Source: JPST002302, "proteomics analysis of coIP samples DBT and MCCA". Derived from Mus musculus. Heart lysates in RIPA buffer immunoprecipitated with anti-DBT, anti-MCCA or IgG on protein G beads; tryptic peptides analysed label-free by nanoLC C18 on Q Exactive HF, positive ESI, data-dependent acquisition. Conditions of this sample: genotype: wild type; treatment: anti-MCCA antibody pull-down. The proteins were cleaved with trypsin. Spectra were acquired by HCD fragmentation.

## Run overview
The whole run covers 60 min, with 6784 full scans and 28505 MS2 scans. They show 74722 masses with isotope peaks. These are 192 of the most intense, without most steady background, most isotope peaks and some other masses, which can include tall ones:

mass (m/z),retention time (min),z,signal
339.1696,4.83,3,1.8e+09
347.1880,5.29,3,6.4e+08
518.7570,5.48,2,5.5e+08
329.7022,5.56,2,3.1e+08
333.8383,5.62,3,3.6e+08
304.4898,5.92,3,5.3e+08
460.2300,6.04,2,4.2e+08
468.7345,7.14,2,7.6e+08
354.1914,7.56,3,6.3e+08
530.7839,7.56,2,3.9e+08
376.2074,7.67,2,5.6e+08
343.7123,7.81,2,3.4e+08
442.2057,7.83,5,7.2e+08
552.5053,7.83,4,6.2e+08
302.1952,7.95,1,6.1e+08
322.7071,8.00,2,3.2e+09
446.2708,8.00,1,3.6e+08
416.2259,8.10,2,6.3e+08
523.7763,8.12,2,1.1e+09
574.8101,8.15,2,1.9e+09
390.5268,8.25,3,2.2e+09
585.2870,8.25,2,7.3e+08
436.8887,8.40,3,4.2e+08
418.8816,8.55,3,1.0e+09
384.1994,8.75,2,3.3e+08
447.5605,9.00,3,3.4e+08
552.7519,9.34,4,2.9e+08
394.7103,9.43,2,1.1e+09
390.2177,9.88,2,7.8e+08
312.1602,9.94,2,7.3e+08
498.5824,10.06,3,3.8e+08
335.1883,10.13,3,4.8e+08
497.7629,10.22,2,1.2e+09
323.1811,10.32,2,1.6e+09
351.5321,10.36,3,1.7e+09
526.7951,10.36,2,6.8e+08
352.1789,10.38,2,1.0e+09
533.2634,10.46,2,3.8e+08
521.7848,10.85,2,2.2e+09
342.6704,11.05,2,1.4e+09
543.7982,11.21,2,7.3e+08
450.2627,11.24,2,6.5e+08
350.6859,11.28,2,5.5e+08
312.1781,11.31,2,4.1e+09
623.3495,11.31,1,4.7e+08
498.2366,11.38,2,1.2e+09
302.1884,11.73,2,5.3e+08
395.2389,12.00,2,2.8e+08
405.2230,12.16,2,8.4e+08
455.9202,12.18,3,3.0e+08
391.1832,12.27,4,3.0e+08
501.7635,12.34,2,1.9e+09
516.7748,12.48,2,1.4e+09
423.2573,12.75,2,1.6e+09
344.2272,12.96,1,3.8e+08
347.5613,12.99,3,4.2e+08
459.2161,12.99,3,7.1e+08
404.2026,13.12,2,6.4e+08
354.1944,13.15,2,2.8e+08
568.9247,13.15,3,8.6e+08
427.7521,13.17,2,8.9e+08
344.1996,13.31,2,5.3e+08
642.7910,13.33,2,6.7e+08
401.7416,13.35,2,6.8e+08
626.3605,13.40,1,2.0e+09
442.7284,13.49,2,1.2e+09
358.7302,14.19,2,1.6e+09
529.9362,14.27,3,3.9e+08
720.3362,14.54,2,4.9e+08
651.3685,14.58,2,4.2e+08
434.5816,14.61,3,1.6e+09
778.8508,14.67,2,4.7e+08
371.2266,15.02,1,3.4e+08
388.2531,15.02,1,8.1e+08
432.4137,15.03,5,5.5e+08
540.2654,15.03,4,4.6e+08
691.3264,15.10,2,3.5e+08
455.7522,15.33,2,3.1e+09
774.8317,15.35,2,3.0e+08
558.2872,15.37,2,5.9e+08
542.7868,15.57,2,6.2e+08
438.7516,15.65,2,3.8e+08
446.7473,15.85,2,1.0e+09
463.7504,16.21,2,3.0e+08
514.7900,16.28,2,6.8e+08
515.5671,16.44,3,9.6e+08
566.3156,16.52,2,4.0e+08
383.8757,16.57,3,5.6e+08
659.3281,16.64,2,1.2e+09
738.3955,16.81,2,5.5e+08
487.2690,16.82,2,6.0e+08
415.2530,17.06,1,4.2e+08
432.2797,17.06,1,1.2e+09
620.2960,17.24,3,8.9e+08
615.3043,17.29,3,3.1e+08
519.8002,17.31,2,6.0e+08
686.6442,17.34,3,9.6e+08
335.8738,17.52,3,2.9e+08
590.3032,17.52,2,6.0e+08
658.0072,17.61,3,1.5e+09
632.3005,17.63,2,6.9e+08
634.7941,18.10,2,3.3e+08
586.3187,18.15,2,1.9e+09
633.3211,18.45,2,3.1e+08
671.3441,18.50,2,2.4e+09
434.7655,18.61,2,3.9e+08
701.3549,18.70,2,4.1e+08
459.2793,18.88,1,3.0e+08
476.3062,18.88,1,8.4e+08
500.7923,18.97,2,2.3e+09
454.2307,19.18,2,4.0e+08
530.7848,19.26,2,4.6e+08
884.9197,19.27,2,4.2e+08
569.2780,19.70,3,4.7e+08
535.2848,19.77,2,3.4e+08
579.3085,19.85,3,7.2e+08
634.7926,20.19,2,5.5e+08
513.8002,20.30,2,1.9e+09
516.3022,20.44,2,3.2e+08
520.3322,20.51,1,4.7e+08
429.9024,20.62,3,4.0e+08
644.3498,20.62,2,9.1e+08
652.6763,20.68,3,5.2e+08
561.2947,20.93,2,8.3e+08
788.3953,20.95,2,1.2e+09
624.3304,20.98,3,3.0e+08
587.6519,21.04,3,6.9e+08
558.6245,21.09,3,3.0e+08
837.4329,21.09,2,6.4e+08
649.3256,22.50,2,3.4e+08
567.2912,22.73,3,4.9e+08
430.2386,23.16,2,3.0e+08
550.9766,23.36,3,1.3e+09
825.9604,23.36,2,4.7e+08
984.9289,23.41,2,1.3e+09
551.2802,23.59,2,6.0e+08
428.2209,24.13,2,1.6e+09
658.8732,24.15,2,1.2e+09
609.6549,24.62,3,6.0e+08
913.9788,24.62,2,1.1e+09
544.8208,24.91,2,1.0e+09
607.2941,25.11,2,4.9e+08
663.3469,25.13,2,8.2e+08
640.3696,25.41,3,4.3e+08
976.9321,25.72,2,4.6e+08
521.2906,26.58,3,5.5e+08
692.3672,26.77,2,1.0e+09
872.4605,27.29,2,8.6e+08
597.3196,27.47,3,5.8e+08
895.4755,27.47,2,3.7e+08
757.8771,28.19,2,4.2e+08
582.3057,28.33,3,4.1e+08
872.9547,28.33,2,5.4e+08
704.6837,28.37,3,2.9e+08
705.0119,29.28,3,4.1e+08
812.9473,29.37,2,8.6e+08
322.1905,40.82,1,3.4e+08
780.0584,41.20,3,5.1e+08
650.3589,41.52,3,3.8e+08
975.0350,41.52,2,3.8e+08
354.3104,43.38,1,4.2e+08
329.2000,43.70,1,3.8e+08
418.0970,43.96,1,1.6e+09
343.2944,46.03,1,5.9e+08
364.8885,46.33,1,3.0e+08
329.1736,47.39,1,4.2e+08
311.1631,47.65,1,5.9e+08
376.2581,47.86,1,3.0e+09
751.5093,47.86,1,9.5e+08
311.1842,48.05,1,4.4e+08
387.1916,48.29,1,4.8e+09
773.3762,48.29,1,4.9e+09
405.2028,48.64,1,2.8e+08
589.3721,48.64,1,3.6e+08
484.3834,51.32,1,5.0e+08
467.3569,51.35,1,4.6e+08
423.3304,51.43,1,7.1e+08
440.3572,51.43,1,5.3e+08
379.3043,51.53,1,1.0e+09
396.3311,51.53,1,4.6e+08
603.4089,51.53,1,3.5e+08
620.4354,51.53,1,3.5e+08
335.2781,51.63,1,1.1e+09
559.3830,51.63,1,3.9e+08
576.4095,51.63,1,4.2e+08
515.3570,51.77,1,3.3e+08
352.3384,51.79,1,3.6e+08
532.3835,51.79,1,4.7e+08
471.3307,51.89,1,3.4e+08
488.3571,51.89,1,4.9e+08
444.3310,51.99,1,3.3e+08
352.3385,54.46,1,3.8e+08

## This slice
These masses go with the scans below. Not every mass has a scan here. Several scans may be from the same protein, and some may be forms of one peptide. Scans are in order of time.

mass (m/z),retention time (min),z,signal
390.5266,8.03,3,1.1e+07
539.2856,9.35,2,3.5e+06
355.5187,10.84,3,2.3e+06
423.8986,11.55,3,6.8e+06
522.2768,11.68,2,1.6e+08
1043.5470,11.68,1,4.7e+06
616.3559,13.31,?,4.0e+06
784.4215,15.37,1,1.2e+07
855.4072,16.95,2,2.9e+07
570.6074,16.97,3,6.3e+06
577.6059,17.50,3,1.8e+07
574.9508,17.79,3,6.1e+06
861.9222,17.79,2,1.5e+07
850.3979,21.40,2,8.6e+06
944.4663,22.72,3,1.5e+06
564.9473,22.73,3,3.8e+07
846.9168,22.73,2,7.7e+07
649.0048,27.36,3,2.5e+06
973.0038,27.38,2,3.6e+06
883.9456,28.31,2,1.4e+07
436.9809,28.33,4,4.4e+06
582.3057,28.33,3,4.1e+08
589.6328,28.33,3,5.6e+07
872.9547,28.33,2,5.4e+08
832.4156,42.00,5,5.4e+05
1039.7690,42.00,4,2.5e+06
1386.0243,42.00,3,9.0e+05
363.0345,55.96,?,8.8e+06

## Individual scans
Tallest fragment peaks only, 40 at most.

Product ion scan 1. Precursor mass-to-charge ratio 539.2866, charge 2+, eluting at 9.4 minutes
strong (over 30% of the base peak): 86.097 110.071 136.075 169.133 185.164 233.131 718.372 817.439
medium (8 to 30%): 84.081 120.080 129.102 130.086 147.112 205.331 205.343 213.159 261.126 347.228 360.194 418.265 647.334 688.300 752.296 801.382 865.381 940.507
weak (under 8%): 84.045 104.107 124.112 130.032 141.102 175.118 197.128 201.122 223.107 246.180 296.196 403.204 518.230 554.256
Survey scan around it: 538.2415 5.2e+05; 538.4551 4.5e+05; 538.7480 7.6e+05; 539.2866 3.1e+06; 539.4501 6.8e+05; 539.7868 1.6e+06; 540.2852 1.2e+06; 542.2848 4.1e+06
Explained peaks: 147.112 y(1) | 246.180 y(2) | 347.228 y(3) | 418.265 y(4) | 647.334 y(6) | 718.372 y(7) | 817.439 y(8) | 261.126 b(2) | 360.194 b(3) | 129.102 y(1)-H2O | 130.086 y(1)-NH3 | 197.128 b(2)-CH4SO | 296.196 b(3)-CH4SO | 233.131 a(2) | 185.164 internal IV-CO | 201.122 internal TV | 213.159 internal IV | 84.081 K-NH3 immonium | 86.097 L/I immonium
Match: M(+15.99)IVANDATVK (0.90)

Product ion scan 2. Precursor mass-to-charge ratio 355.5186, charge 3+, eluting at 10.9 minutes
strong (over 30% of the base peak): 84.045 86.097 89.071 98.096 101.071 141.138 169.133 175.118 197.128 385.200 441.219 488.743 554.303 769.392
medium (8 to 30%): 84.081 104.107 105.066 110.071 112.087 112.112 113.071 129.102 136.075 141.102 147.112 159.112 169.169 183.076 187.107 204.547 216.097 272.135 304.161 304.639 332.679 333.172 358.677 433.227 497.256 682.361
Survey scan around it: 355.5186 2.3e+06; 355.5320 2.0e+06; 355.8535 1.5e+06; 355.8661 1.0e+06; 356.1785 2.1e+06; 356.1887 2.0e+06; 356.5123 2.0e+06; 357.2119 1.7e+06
Explained peaks: no assignments
Match: no confident match

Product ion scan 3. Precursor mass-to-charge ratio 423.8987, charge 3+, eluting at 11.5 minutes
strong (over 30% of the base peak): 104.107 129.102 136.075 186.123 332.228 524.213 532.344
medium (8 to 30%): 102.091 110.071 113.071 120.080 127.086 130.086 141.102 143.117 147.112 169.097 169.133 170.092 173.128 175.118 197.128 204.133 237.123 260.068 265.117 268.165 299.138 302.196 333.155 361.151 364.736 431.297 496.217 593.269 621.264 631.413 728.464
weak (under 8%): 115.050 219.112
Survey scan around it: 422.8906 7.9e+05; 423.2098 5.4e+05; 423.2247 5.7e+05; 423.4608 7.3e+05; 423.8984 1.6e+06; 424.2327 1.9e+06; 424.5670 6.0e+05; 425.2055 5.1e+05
Explained peaks: 147.112 y(1) | 332.228 y(2) | 431.297 y(3) | 532.344 y(4) | 631.413 y(5) | 728.464 y(6) | 364.736 y(6)++ | 115.050 b(2) | 129.102 y(1)-H2O | 130.086 y(1)-NH3 | 361.151 b(4)-H2O | 524.213 b(5)-H2O | 621.264 b(6)-H2O | 169.133 internal PV-CO | 197.128 internal PV | 237.123 internal TY-CO | 265.117 internal TY | 136.075 Y immonium
Match: GGTYYPVTVK(+57.02)K (0.75)

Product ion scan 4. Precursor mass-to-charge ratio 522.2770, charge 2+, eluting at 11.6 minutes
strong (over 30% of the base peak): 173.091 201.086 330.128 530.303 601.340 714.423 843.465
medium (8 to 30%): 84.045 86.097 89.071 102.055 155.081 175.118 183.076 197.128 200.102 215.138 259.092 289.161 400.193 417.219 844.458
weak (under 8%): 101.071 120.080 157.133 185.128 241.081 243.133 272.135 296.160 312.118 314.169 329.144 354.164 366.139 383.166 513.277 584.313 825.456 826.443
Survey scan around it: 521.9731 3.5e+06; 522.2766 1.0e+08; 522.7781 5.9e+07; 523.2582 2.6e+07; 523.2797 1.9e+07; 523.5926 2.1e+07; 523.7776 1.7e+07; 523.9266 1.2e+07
Explained peaks: 175.118 y(1) | 289.161 y(2) | 417.219 y(3) | 530.303 y(4) | 601.340 y(5) | 714.423 y(6) | 843.465 y(7) | 201.086 b(2) | 330.128 b(3) | 272.135 y(2)-NH3 | 400.193 y(3)-NH3 | 584.313 y(5)-NH3 | 825.456 y(7)-H2O | 826.443 y(7)-NH3 | 183.076 b(2)-H2O | 312.118 b(3)-H2O | 173.091 a(2) | 157.133 internal IA-CO | 185.128 internal IA | 215.138 internal EI-CO | 241.081 internal Q(+0.98)E-H2O | 243.133 internal EI | 259.092 internal Q(+0.98)E | 296.160 internal EIA-H2O | 314.169 internal EIA | 84.045 E-H2O immonium | 86.097 L/I immonium | 101.071 Q immonium | 102.055 E immonium
Match: AQ(+0.98)EIALQNR (0.95)

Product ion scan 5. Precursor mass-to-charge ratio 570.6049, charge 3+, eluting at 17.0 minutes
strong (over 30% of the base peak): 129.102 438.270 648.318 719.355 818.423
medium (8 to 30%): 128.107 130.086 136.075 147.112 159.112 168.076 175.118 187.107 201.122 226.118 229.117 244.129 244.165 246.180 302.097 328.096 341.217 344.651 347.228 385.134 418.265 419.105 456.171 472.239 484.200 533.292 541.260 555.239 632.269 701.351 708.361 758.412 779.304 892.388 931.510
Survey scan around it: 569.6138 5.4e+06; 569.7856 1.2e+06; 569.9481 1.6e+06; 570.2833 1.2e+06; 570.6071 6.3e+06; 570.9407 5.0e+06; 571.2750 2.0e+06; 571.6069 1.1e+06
Against scan 1, this peptide measures about 632.23 Da heavier. Recurring here: scan 1's y(1), y(2), y(3) and y(4).
Explained peaks: 147.112 y(1) | 246.180 y(2) | 347.228 y(3) | 418.265 y(4) | 533.292 y(5) | 648.318 y(6) | 719.355 y(7) | 818.423 y(8) | 931.510 y(9) | 187.107 b(2) | 244.129 b(3) | 472.239 b(5) | 632.269 b(6) | 779.304 b(7) | 892.388 b(8) | 129.102 y(1)-H2O | 130.086 y(1)-NH3 | 201.122 y(4)-NH3++ | 701.351 y(7)-H2O | 226.118 b(3)-H2O | 159.112 a(2) | 229.117 internal VE | 302.097 internal AN(+0.98)D
Match: VSGVEC(+57.02)M(+15.99)IVAN(+0.98)DATVK (0.99)

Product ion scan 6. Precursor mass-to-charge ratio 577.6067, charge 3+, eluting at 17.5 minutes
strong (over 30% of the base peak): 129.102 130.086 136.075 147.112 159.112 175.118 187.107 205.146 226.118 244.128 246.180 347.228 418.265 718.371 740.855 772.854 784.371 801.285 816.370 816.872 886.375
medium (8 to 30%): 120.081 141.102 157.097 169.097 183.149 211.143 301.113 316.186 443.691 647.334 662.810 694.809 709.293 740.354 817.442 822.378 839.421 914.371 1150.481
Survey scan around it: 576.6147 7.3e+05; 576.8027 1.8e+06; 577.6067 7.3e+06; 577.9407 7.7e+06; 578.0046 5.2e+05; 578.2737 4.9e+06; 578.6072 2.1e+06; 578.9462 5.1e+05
Compared with scan 5, this peptide measures about 21.01 Da heavier. Shared peaks include that scan's b(2), b(3), y(1), y(2), y(3) and y(4).
Explained peaks: 147.112 y(1) | 246.180 y(2) | 347.228 y(3) | 418.265 y(4) | 647.334 y(6) | 718.371 y(7) | 817.442 y(8) | 694.809 y(12)++ | 772.854 y(14)++ | 816.370 y(15)++ | 187.107 b(2) | 244.128 b(3) | 801.285 b(7) | 914.371 b(8) | 129.102 y(1)-H2O | 130.086 y(1)-NH3 | 662.810 y(12)-CH4SO++ | 740.855 y(14)-CH4SO++ | 784.371 y(15)-CH4SO++ | 169.097 b(2)-H2O | 226.118 b(3)-H2O | 159.112 a(2) | 886.375 a(8) | 157.097 internal GV | 301.113 internal AND | 816.872 y(15)++ iso1
Match: VSGVEC(+57.02)M(+15.99)IVANDATVK and a sodium ion in place of a proton (+21.982 Da), position not fixed by the fragments (0.90)

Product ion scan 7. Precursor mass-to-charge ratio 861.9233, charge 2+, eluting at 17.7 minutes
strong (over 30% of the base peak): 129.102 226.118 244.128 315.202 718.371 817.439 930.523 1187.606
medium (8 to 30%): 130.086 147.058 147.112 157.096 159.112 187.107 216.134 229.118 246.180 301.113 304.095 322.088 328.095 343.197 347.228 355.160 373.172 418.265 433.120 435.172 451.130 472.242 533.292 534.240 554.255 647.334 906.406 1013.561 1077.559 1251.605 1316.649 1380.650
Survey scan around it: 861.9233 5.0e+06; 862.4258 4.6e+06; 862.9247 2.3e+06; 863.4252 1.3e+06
Compared with scan 6, this peptide measures about 7.97 Da lighter. Recurring here: that scan's b(3), y(1), y(2), y(3), y(4), y(6), y(7) and y(8). Moved by the same mass: that scan's b(8) to 906.406.
Explained peaks: 147.112 y(1) | 246.180 y(2) | 347.228 y(3) | 418.265 y(4) | 533.292 y(5) | 647.334 y(6) | 718.371 y(7) | 817.439 y(8) | 930.523 y(9) | 1077.559 y(10) | 1251.605 y(11) | 1380.650 y(12) | 187.107 b(2) | 244.128 b(3) | 343.197 b(4) | 472.242 b(5) | 906.406 b(8) | 129.102 y(1)-H2O | 130.086 y(1)-NH3 | 1013.561 y(10)-CH4SO | 1187.606 y(11)-CH4SO | 1316.649 y(12)-CH4SO | 226.118 b(3)-H2O | 159.112 a(2) | 216.134 a(3) | 315.202 a(4) | 157.096 internal GV | 229.118 internal VE | 301.113 internal AND | 304.095 internal EC(+71.04) | 322.088 internal C(+71.04)M(+15.99) | 373.172 internal SGVE | 433.120 internal EC(+71.04)M(+15.99)-H2O | 435.172 internal C(+71.04)M(+15.99)I | 451.130 internal EC(+71.04)M(+15.99) | 534.240 internal C(+71.04)M(+15.99)IV
Match: VSGVEC(+71.04)M(+15.99)IVANDATVK (0.90)

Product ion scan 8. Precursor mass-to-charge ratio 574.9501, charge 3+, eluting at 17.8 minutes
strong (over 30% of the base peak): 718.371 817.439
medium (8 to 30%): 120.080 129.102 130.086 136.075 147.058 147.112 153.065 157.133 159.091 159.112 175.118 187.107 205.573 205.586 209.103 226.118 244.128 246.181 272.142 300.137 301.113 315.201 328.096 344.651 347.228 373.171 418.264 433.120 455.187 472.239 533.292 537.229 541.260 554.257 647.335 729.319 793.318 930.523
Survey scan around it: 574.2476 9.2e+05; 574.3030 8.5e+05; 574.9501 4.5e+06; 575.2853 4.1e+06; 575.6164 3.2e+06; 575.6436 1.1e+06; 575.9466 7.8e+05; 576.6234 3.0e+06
The same neutral mass as scan 7, at another charge and at about the same time. The peaks in common include scan 7's y(2), y(3), y(4), y(5), y(6), y(7), y(8) and y(9).
Explained peaks: 147.112 y(1) | 246.181 y(2) | 347.228 y(3) | 418.264 y(4) | 533.292 y(5) | 647.335 y(6) | 718.371 y(7) | 817.439 y(8) | 930.523 y(9) | 187.107 b(2) | 244.128 b(3) | 472.239 b(5) | 793.318 b(7) | 129.102 y(1)-H2O | 130.086 y(1)-NH3 | 226.118 b(3)-H2O | 729.319 b(7)-CH4SO | 159.112 a(2) | 301.113 internal AND | 373.171 internal SGVE
Match: VSGVEC(+71.04)M(+15.99)IVANDATVK (0.90)

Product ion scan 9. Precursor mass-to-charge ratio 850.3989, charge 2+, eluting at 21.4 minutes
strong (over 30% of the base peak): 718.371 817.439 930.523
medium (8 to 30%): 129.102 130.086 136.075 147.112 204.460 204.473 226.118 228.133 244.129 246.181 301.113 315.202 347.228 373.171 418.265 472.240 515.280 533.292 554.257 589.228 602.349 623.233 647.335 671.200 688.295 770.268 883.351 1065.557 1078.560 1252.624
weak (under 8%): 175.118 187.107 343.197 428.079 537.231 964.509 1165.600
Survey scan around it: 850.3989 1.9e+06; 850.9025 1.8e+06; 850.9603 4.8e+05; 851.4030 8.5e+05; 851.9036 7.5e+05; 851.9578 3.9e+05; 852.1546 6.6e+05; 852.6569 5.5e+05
Against scan 5, this peptide measures about 10.01 Da lighter. Shared peaks include scan 5's b(2), b(3), b(5), y(1), y(2), y(3), y(4) and y(5).
Explained peaks: 147.112 y(1) | 246.181 y(2) | 347.228 y(3) | 418.265 y(4) | 533.292 y(5) | 647.335 y(6) | 718.371 y(7) | 817.439 y(8) | 930.523 y(9) | 187.107 b(2) | 244.129 b(3) | 343.197 b(4) | 472.240 b(5) | 623.233 b(6) | 770.268 b(7) | 883.351 b(8) | 129.102 y(1)-H2O | 130.086 y(1)-NH3 | 515.280 y(5)-H2O | 226.118 b(3)-H2O | 315.202 a(4) | 301.113 internal AND | 373.171 internal SGVE | 428.079 internal EC(+47.98)M(+15.99)
Match: VSGVEC(+47.98)M(+15.99)IVANDATVK (0.90)

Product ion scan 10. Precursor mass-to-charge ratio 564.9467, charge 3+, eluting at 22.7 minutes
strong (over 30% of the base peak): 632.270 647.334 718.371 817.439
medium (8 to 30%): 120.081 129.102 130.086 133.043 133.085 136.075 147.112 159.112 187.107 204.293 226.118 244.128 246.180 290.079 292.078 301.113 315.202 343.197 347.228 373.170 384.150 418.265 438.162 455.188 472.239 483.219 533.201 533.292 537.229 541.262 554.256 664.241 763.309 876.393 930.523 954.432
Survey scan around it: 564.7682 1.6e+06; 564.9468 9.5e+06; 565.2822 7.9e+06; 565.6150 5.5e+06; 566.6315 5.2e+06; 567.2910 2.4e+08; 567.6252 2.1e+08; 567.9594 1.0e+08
Compared with scan 9, the neutral mass is about 6.96 Da lighter. The peaks in common include that scan's y(2), y(3), y(4), y(5), y(6), y(7), y(8) and y(9). Moved by the same mass: that scan's b(7) to 763.309, b(8) to 876.393.
Explained peaks: 147.112 y(1) | 246.180 y(2) | 347.228 y(3) | 418.265 y(4) | 533.292 y(5) | 647.334 y(6) | 718.371 y(7) | 817.439 y(8) | 930.523 y(9) | 187.107 b(2) | 244.128 b(3) | 343.197 b(4) | 472.239 b(5) | 632.270 b(6) | 763.309 b(7) | 876.393 b(8) | 129.102 y(1)-H2O | 130.086 y(1)-NH3 | 226.118 b(3)-H2O | 159.112 a(2) | 315.202 a(4) | 290.079 internal EC(+57.02) | 292.078 internal C(+57.02)M | 301.113 internal AND | 373.170 internal SGVE | 133.043 C(cam) immonium
Match: VSGVEC(+57.02)MIVANDATVK (0.99)

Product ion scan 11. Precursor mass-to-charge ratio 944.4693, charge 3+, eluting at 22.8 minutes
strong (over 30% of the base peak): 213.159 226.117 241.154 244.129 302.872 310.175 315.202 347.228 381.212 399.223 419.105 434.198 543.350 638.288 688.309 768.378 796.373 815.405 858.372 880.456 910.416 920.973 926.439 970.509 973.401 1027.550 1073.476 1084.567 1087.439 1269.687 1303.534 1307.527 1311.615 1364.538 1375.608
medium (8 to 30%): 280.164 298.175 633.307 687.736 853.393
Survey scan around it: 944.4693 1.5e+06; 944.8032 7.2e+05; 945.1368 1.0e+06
Explained peaks: 347.228 y(3) | 543.350 y(5) | 1027.550 y(9) | 1084.567 y(10) | 1269.687 y(11) | 920.973 y(17)++ | 244.129 b(3) | 226.117 b(3)-H2O | 280.164 internal PVT-H2O | 298.175 internal PVT
Match: VSGVEC(+57.02)M(+15.99)IVANDATVK(+57.02)GGTYYPVTVK (0.40)

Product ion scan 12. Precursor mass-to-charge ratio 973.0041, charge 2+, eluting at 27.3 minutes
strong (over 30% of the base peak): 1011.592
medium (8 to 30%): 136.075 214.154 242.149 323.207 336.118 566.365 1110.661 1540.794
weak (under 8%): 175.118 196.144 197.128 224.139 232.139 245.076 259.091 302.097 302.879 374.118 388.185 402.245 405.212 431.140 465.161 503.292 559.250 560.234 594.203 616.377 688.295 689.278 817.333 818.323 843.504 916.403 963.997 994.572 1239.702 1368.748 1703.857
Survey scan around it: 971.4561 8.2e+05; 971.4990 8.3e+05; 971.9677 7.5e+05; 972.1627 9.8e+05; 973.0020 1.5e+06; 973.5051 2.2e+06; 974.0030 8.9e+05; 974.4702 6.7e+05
Explained peaks: 175.118 y(1) | 232.139 y(2) | 402.245 y(4) | 503.292 y(5) | 616.377 y(6) | 843.504 y(9) | 1011.592 y(11) | 1110.661 y(12) | 1239.702 y(13) | 1368.748 y(14) | 1540.794 y(16) | 1703.857 y(17) | 242.149 b(2) | 405.212 b(3) | 994.572 y(11)-NH3 | 224.139 b(2)-H2O | 388.185 b(3)-NH3 | 559.250 b(5)-H2O | 560.234 b(5)-NH3 | 688.295 b(6)-H2O | 689.278 b(6)-NH3 | 817.333 b(7)-H2O | 818.323 b(7)-NH3 | 916.403 b(8)-H2O | 214.154 a(2) | 963.997 prec-H2O++ | 197.128 internal VP | 245.076 internal DE | 259.091 internal EE | 302.097 internal GDE | 336.118 internal YGD | 374.118 internal DEE | 431.140 internal GDEE | 465.161 internal YGDE | 136.075 Y immonium
Match: QLYGDEEVPAGGIITGIGR (0.99)

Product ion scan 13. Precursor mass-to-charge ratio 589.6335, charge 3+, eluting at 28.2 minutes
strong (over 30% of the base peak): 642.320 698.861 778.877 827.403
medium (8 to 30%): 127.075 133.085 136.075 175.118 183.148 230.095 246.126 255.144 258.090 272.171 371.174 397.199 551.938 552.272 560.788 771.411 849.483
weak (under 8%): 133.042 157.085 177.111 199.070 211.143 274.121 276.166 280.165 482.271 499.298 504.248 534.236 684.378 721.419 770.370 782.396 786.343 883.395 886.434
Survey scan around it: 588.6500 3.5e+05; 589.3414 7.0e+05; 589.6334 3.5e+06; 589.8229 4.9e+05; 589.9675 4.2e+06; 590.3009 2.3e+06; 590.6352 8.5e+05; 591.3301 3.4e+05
Explained peaks: 175.118 y(1) | 272.171 y(2) | 499.298 y(4) | 684.378 y(7) | 771.411 y(8) | 504.248 y(10)++ | 560.788 y(11)++ | 642.320 y(12)++ | 698.861 y(13)++ | 778.877 y(14)++ | 827.403 y(15)++ | 551.938 y(15)+++ | 211.143 b(2) | 371.174 b(3) | 255.144 y(2)-NH3 | 482.271 y(4)-NH3 | 552.272 y(11)-NH3++ | 770.370 y(14)-NH3++ | 183.148 a(2) | 230.095 internal PC(+57.02)-CO | 246.126 internal C(+57.02)I-CO | 258.090 internal PC(+57.02) | 274.121 internal C(+57.02)I | 534.236 internal PC(+57.02)IY | 133.042 C(cam) immonium | 136.075 Y immonium
Match: LPC(+57.02)IYLVDSGGANLPR + a sodium ion in place of a proton (+21.982 Da) (site open) (0.90)

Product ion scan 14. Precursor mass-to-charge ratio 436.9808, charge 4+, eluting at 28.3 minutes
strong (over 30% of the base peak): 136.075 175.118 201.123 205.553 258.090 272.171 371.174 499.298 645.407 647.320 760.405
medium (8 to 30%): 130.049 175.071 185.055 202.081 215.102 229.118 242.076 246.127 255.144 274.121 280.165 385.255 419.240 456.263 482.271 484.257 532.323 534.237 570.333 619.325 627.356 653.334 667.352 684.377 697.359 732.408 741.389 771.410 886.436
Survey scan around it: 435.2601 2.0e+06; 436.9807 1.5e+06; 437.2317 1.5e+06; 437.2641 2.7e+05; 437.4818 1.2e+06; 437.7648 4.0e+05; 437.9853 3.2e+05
Against scan 13, the neutral mass is about 21.98 Da lighter. The peaks in common include scan 13's b(3), y(1), y(2), y(4), y(7) and y(8).
Explained peaks: 175.118 y(1) | 272.171 y(2) | 385.255 y(3) | 499.298 y(4) | 570.333 y(5) | 627.356 y(6) | 684.377 y(7) | 771.410 y(8) | 886.436 y(9) | 371.174 b(3) | 484.257 b(4) | 647.320 b(5) | 760.405 b(6) | 255.144 y(2)-NH3 | 482.271 y(4)-NH3 | 667.352 y(7)-NH3 | 456.263 a(4) | 619.325 a(5) | 732.408 a(6) | 202.081 internal SGG | 215.102 internal VD | 246.127 internal C(+57.02)I-CO | 258.090 internal PC(+57.02) | 274.121 internal C(+57.02)I | 534.237 internal PC(+57.02)IY | 136.075 Y immonium
Match: LPC(+57.02)IYLVDSGGANLPR (0.99)

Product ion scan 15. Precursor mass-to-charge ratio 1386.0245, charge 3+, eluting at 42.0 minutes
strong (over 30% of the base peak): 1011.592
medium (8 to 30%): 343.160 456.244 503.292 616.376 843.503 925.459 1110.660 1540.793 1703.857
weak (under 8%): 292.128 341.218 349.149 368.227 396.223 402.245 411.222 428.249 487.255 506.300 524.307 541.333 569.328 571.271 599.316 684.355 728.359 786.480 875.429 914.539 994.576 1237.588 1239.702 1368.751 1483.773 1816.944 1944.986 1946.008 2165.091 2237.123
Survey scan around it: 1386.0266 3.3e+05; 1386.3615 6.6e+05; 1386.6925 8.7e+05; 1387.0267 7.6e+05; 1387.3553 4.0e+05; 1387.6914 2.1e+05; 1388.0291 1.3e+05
Relative to scan 12, this peptide measures about 2211.06 Da heavier. Shared peaks include that scan's y(6), y(9), y(11), y(12), y(13), y(14), y(16) and y(17).
Explained peaks: 402.245 y(4) | 503.292 y(5) | 616.376 y(6) | 786.480 y(8) | 843.503 y(9) | 914.539 y(10) | 1011.592 y(11) | 506.300 y(11)++ | 1110.660 y(12) | 1239.702 y(13) | 1368.751 y(14) | 1483.773 y(15) | 1540.793 y(16) | 1703.857 y(17) | 1816.944 y(18) | 1944.986 y(19) | 2165.091 y(21) | 343.160 b(3) | 456.244 b(4) | 569.328 b(5) | 684.355 b(6) | 925.459 b(9) | 428.249 a(4) | 541.333 a(5) | 292.128 internal YQ | 341.218 internal NLI | 349.149 internal GYQ | 396.223 internal PAGGI | 487.255 internal PFLE | 599.316 internal PGSPFL
Match: IDNLIDPGSPFLEFSQFAGYQLYGDEEVPAGGIITGIGR (0.99)

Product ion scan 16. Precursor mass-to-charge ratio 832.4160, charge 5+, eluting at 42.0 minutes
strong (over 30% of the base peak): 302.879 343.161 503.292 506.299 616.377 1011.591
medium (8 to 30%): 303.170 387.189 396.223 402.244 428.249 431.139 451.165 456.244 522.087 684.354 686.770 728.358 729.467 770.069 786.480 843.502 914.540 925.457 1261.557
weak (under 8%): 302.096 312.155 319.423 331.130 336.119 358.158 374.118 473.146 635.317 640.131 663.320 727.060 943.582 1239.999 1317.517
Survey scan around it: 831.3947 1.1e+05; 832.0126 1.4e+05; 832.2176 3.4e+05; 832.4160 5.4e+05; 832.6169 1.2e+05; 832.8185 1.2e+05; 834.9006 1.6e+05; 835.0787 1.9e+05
Explained peaks: 402.244 y(4) | 503.292 y(5) | 616.377 y(6) | 786.480 y(8) | 843.502 y(9) | 914.540 y(10) | 1011.591 y(11) | 506.299 y(11)++ | 343.161 b(3) | 456.244 b(4) | 684.354 b(6) | 925.457 b(9) | 428.249 a(4) | 302.096 internal GDE | 336.119 internal YGD | 358.158 internal EEV | 374.118 internal DEE | 396.223 internal PAGGI | 431.139 internal GDEE
Match: IDNLIDPGSPFLEFSQFAGYQLYGDEEVPAGGIITGIGR at M+2 (0.85)

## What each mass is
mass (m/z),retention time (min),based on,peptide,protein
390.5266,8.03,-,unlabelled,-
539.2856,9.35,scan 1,M(+15.99)IVANDATVK,Mccc2
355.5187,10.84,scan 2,unlabelled,-
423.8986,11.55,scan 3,GGTYYPVTVK(+57.02)K (uncertain),"Mccc2, if the peptide is right"
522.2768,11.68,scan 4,AQ(+0.98)EIALQNR,Mccc2
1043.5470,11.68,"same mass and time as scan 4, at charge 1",AQ(+0.98)EIALQNR,Mccc2
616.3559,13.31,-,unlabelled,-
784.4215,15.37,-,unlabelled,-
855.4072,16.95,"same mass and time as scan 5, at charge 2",VSGVEC(+57.02)M(+15.99)IVAN(+0.98)DATVK,Mccc2
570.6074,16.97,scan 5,VSGVEC(+57.02)M(+15.99)IVAN(+0.98)DATVK,Mccc2
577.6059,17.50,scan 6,VSGVEC(+57.02)M(+15.99)IVANDATVK with a sodium ion in place of a proton (+21.982 Da); the site is not settled,Mccc2
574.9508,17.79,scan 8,VSGVEC(+71.04)M(+15.99)IVANDATVK,Mccc2
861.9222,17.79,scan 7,VSGVEC(+71.04)M(+15.99)IVANDATVK,Mccc2
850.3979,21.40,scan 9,VSGVEC(+47.98)M(+15.99)IVANDATVK,Mccc2
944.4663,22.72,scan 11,VSGVEC(+57.02)M(+15.99)IVANDATVK(+57.02)GGTYYPVTVK (only a guess),"Mccc2, if the peptide is right"
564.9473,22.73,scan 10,VSGVEC(+57.02)MIVANDATVK,Mccc2
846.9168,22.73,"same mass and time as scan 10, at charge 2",VSGVEC(+57.02)MIVANDATVK,Mccc2
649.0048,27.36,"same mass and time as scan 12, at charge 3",QLYGDEEVPAGGIITGIGR,Mccc2
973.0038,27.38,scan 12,QLYGDEEVPAGGIITGIGR,Mccc2
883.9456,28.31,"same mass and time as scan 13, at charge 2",LPC(+57.02)IYLVDSGGANLPR + a sodium ion in place of a proton (+21.982 Da) (site open),Mccc2
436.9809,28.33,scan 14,LPC(+57.02)IYLVDSGGANLPR,Mccc2
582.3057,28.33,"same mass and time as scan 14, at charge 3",LPC(+57.02)IYLVDSGGANLPR,Mccc2
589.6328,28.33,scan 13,"LPC(+57.02)IYLVDSGGANLPR and a sodium ion in place of a proton (+21.982 Da), position not fixed by the fragments",Mccc2
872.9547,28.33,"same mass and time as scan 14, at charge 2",LPC(+57.02)IYLVDSGGANLPR,Mccc2
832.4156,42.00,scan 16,IDNLIDPGSPFLEFSQFAGYQLYGDEEVPAGGIITGIGR at M+2,Mccc2
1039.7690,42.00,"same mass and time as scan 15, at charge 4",IDNLIDPGSPFLEFSQFAGYQLYGDEEVPAGGIITGIGR,Mccc2
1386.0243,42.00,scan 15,IDNLIDPGSPFLEFSQFAGYQLYGDEEVPAGGIITGIGR,Mccc2
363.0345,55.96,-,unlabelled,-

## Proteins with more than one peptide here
- Scans 1, 4, 5, 6, 7, 8, 9, 10, 12, 13, 14, 15 and 16: 6 peptides of Methylcrotonoyl-CoA carboxylase beta chain, mitochondrial (Mccc2, Q3ULD5). These scans cover residues 87-141 and 156-180 of its 563 residues. Scans 3 and 11 may belong here too.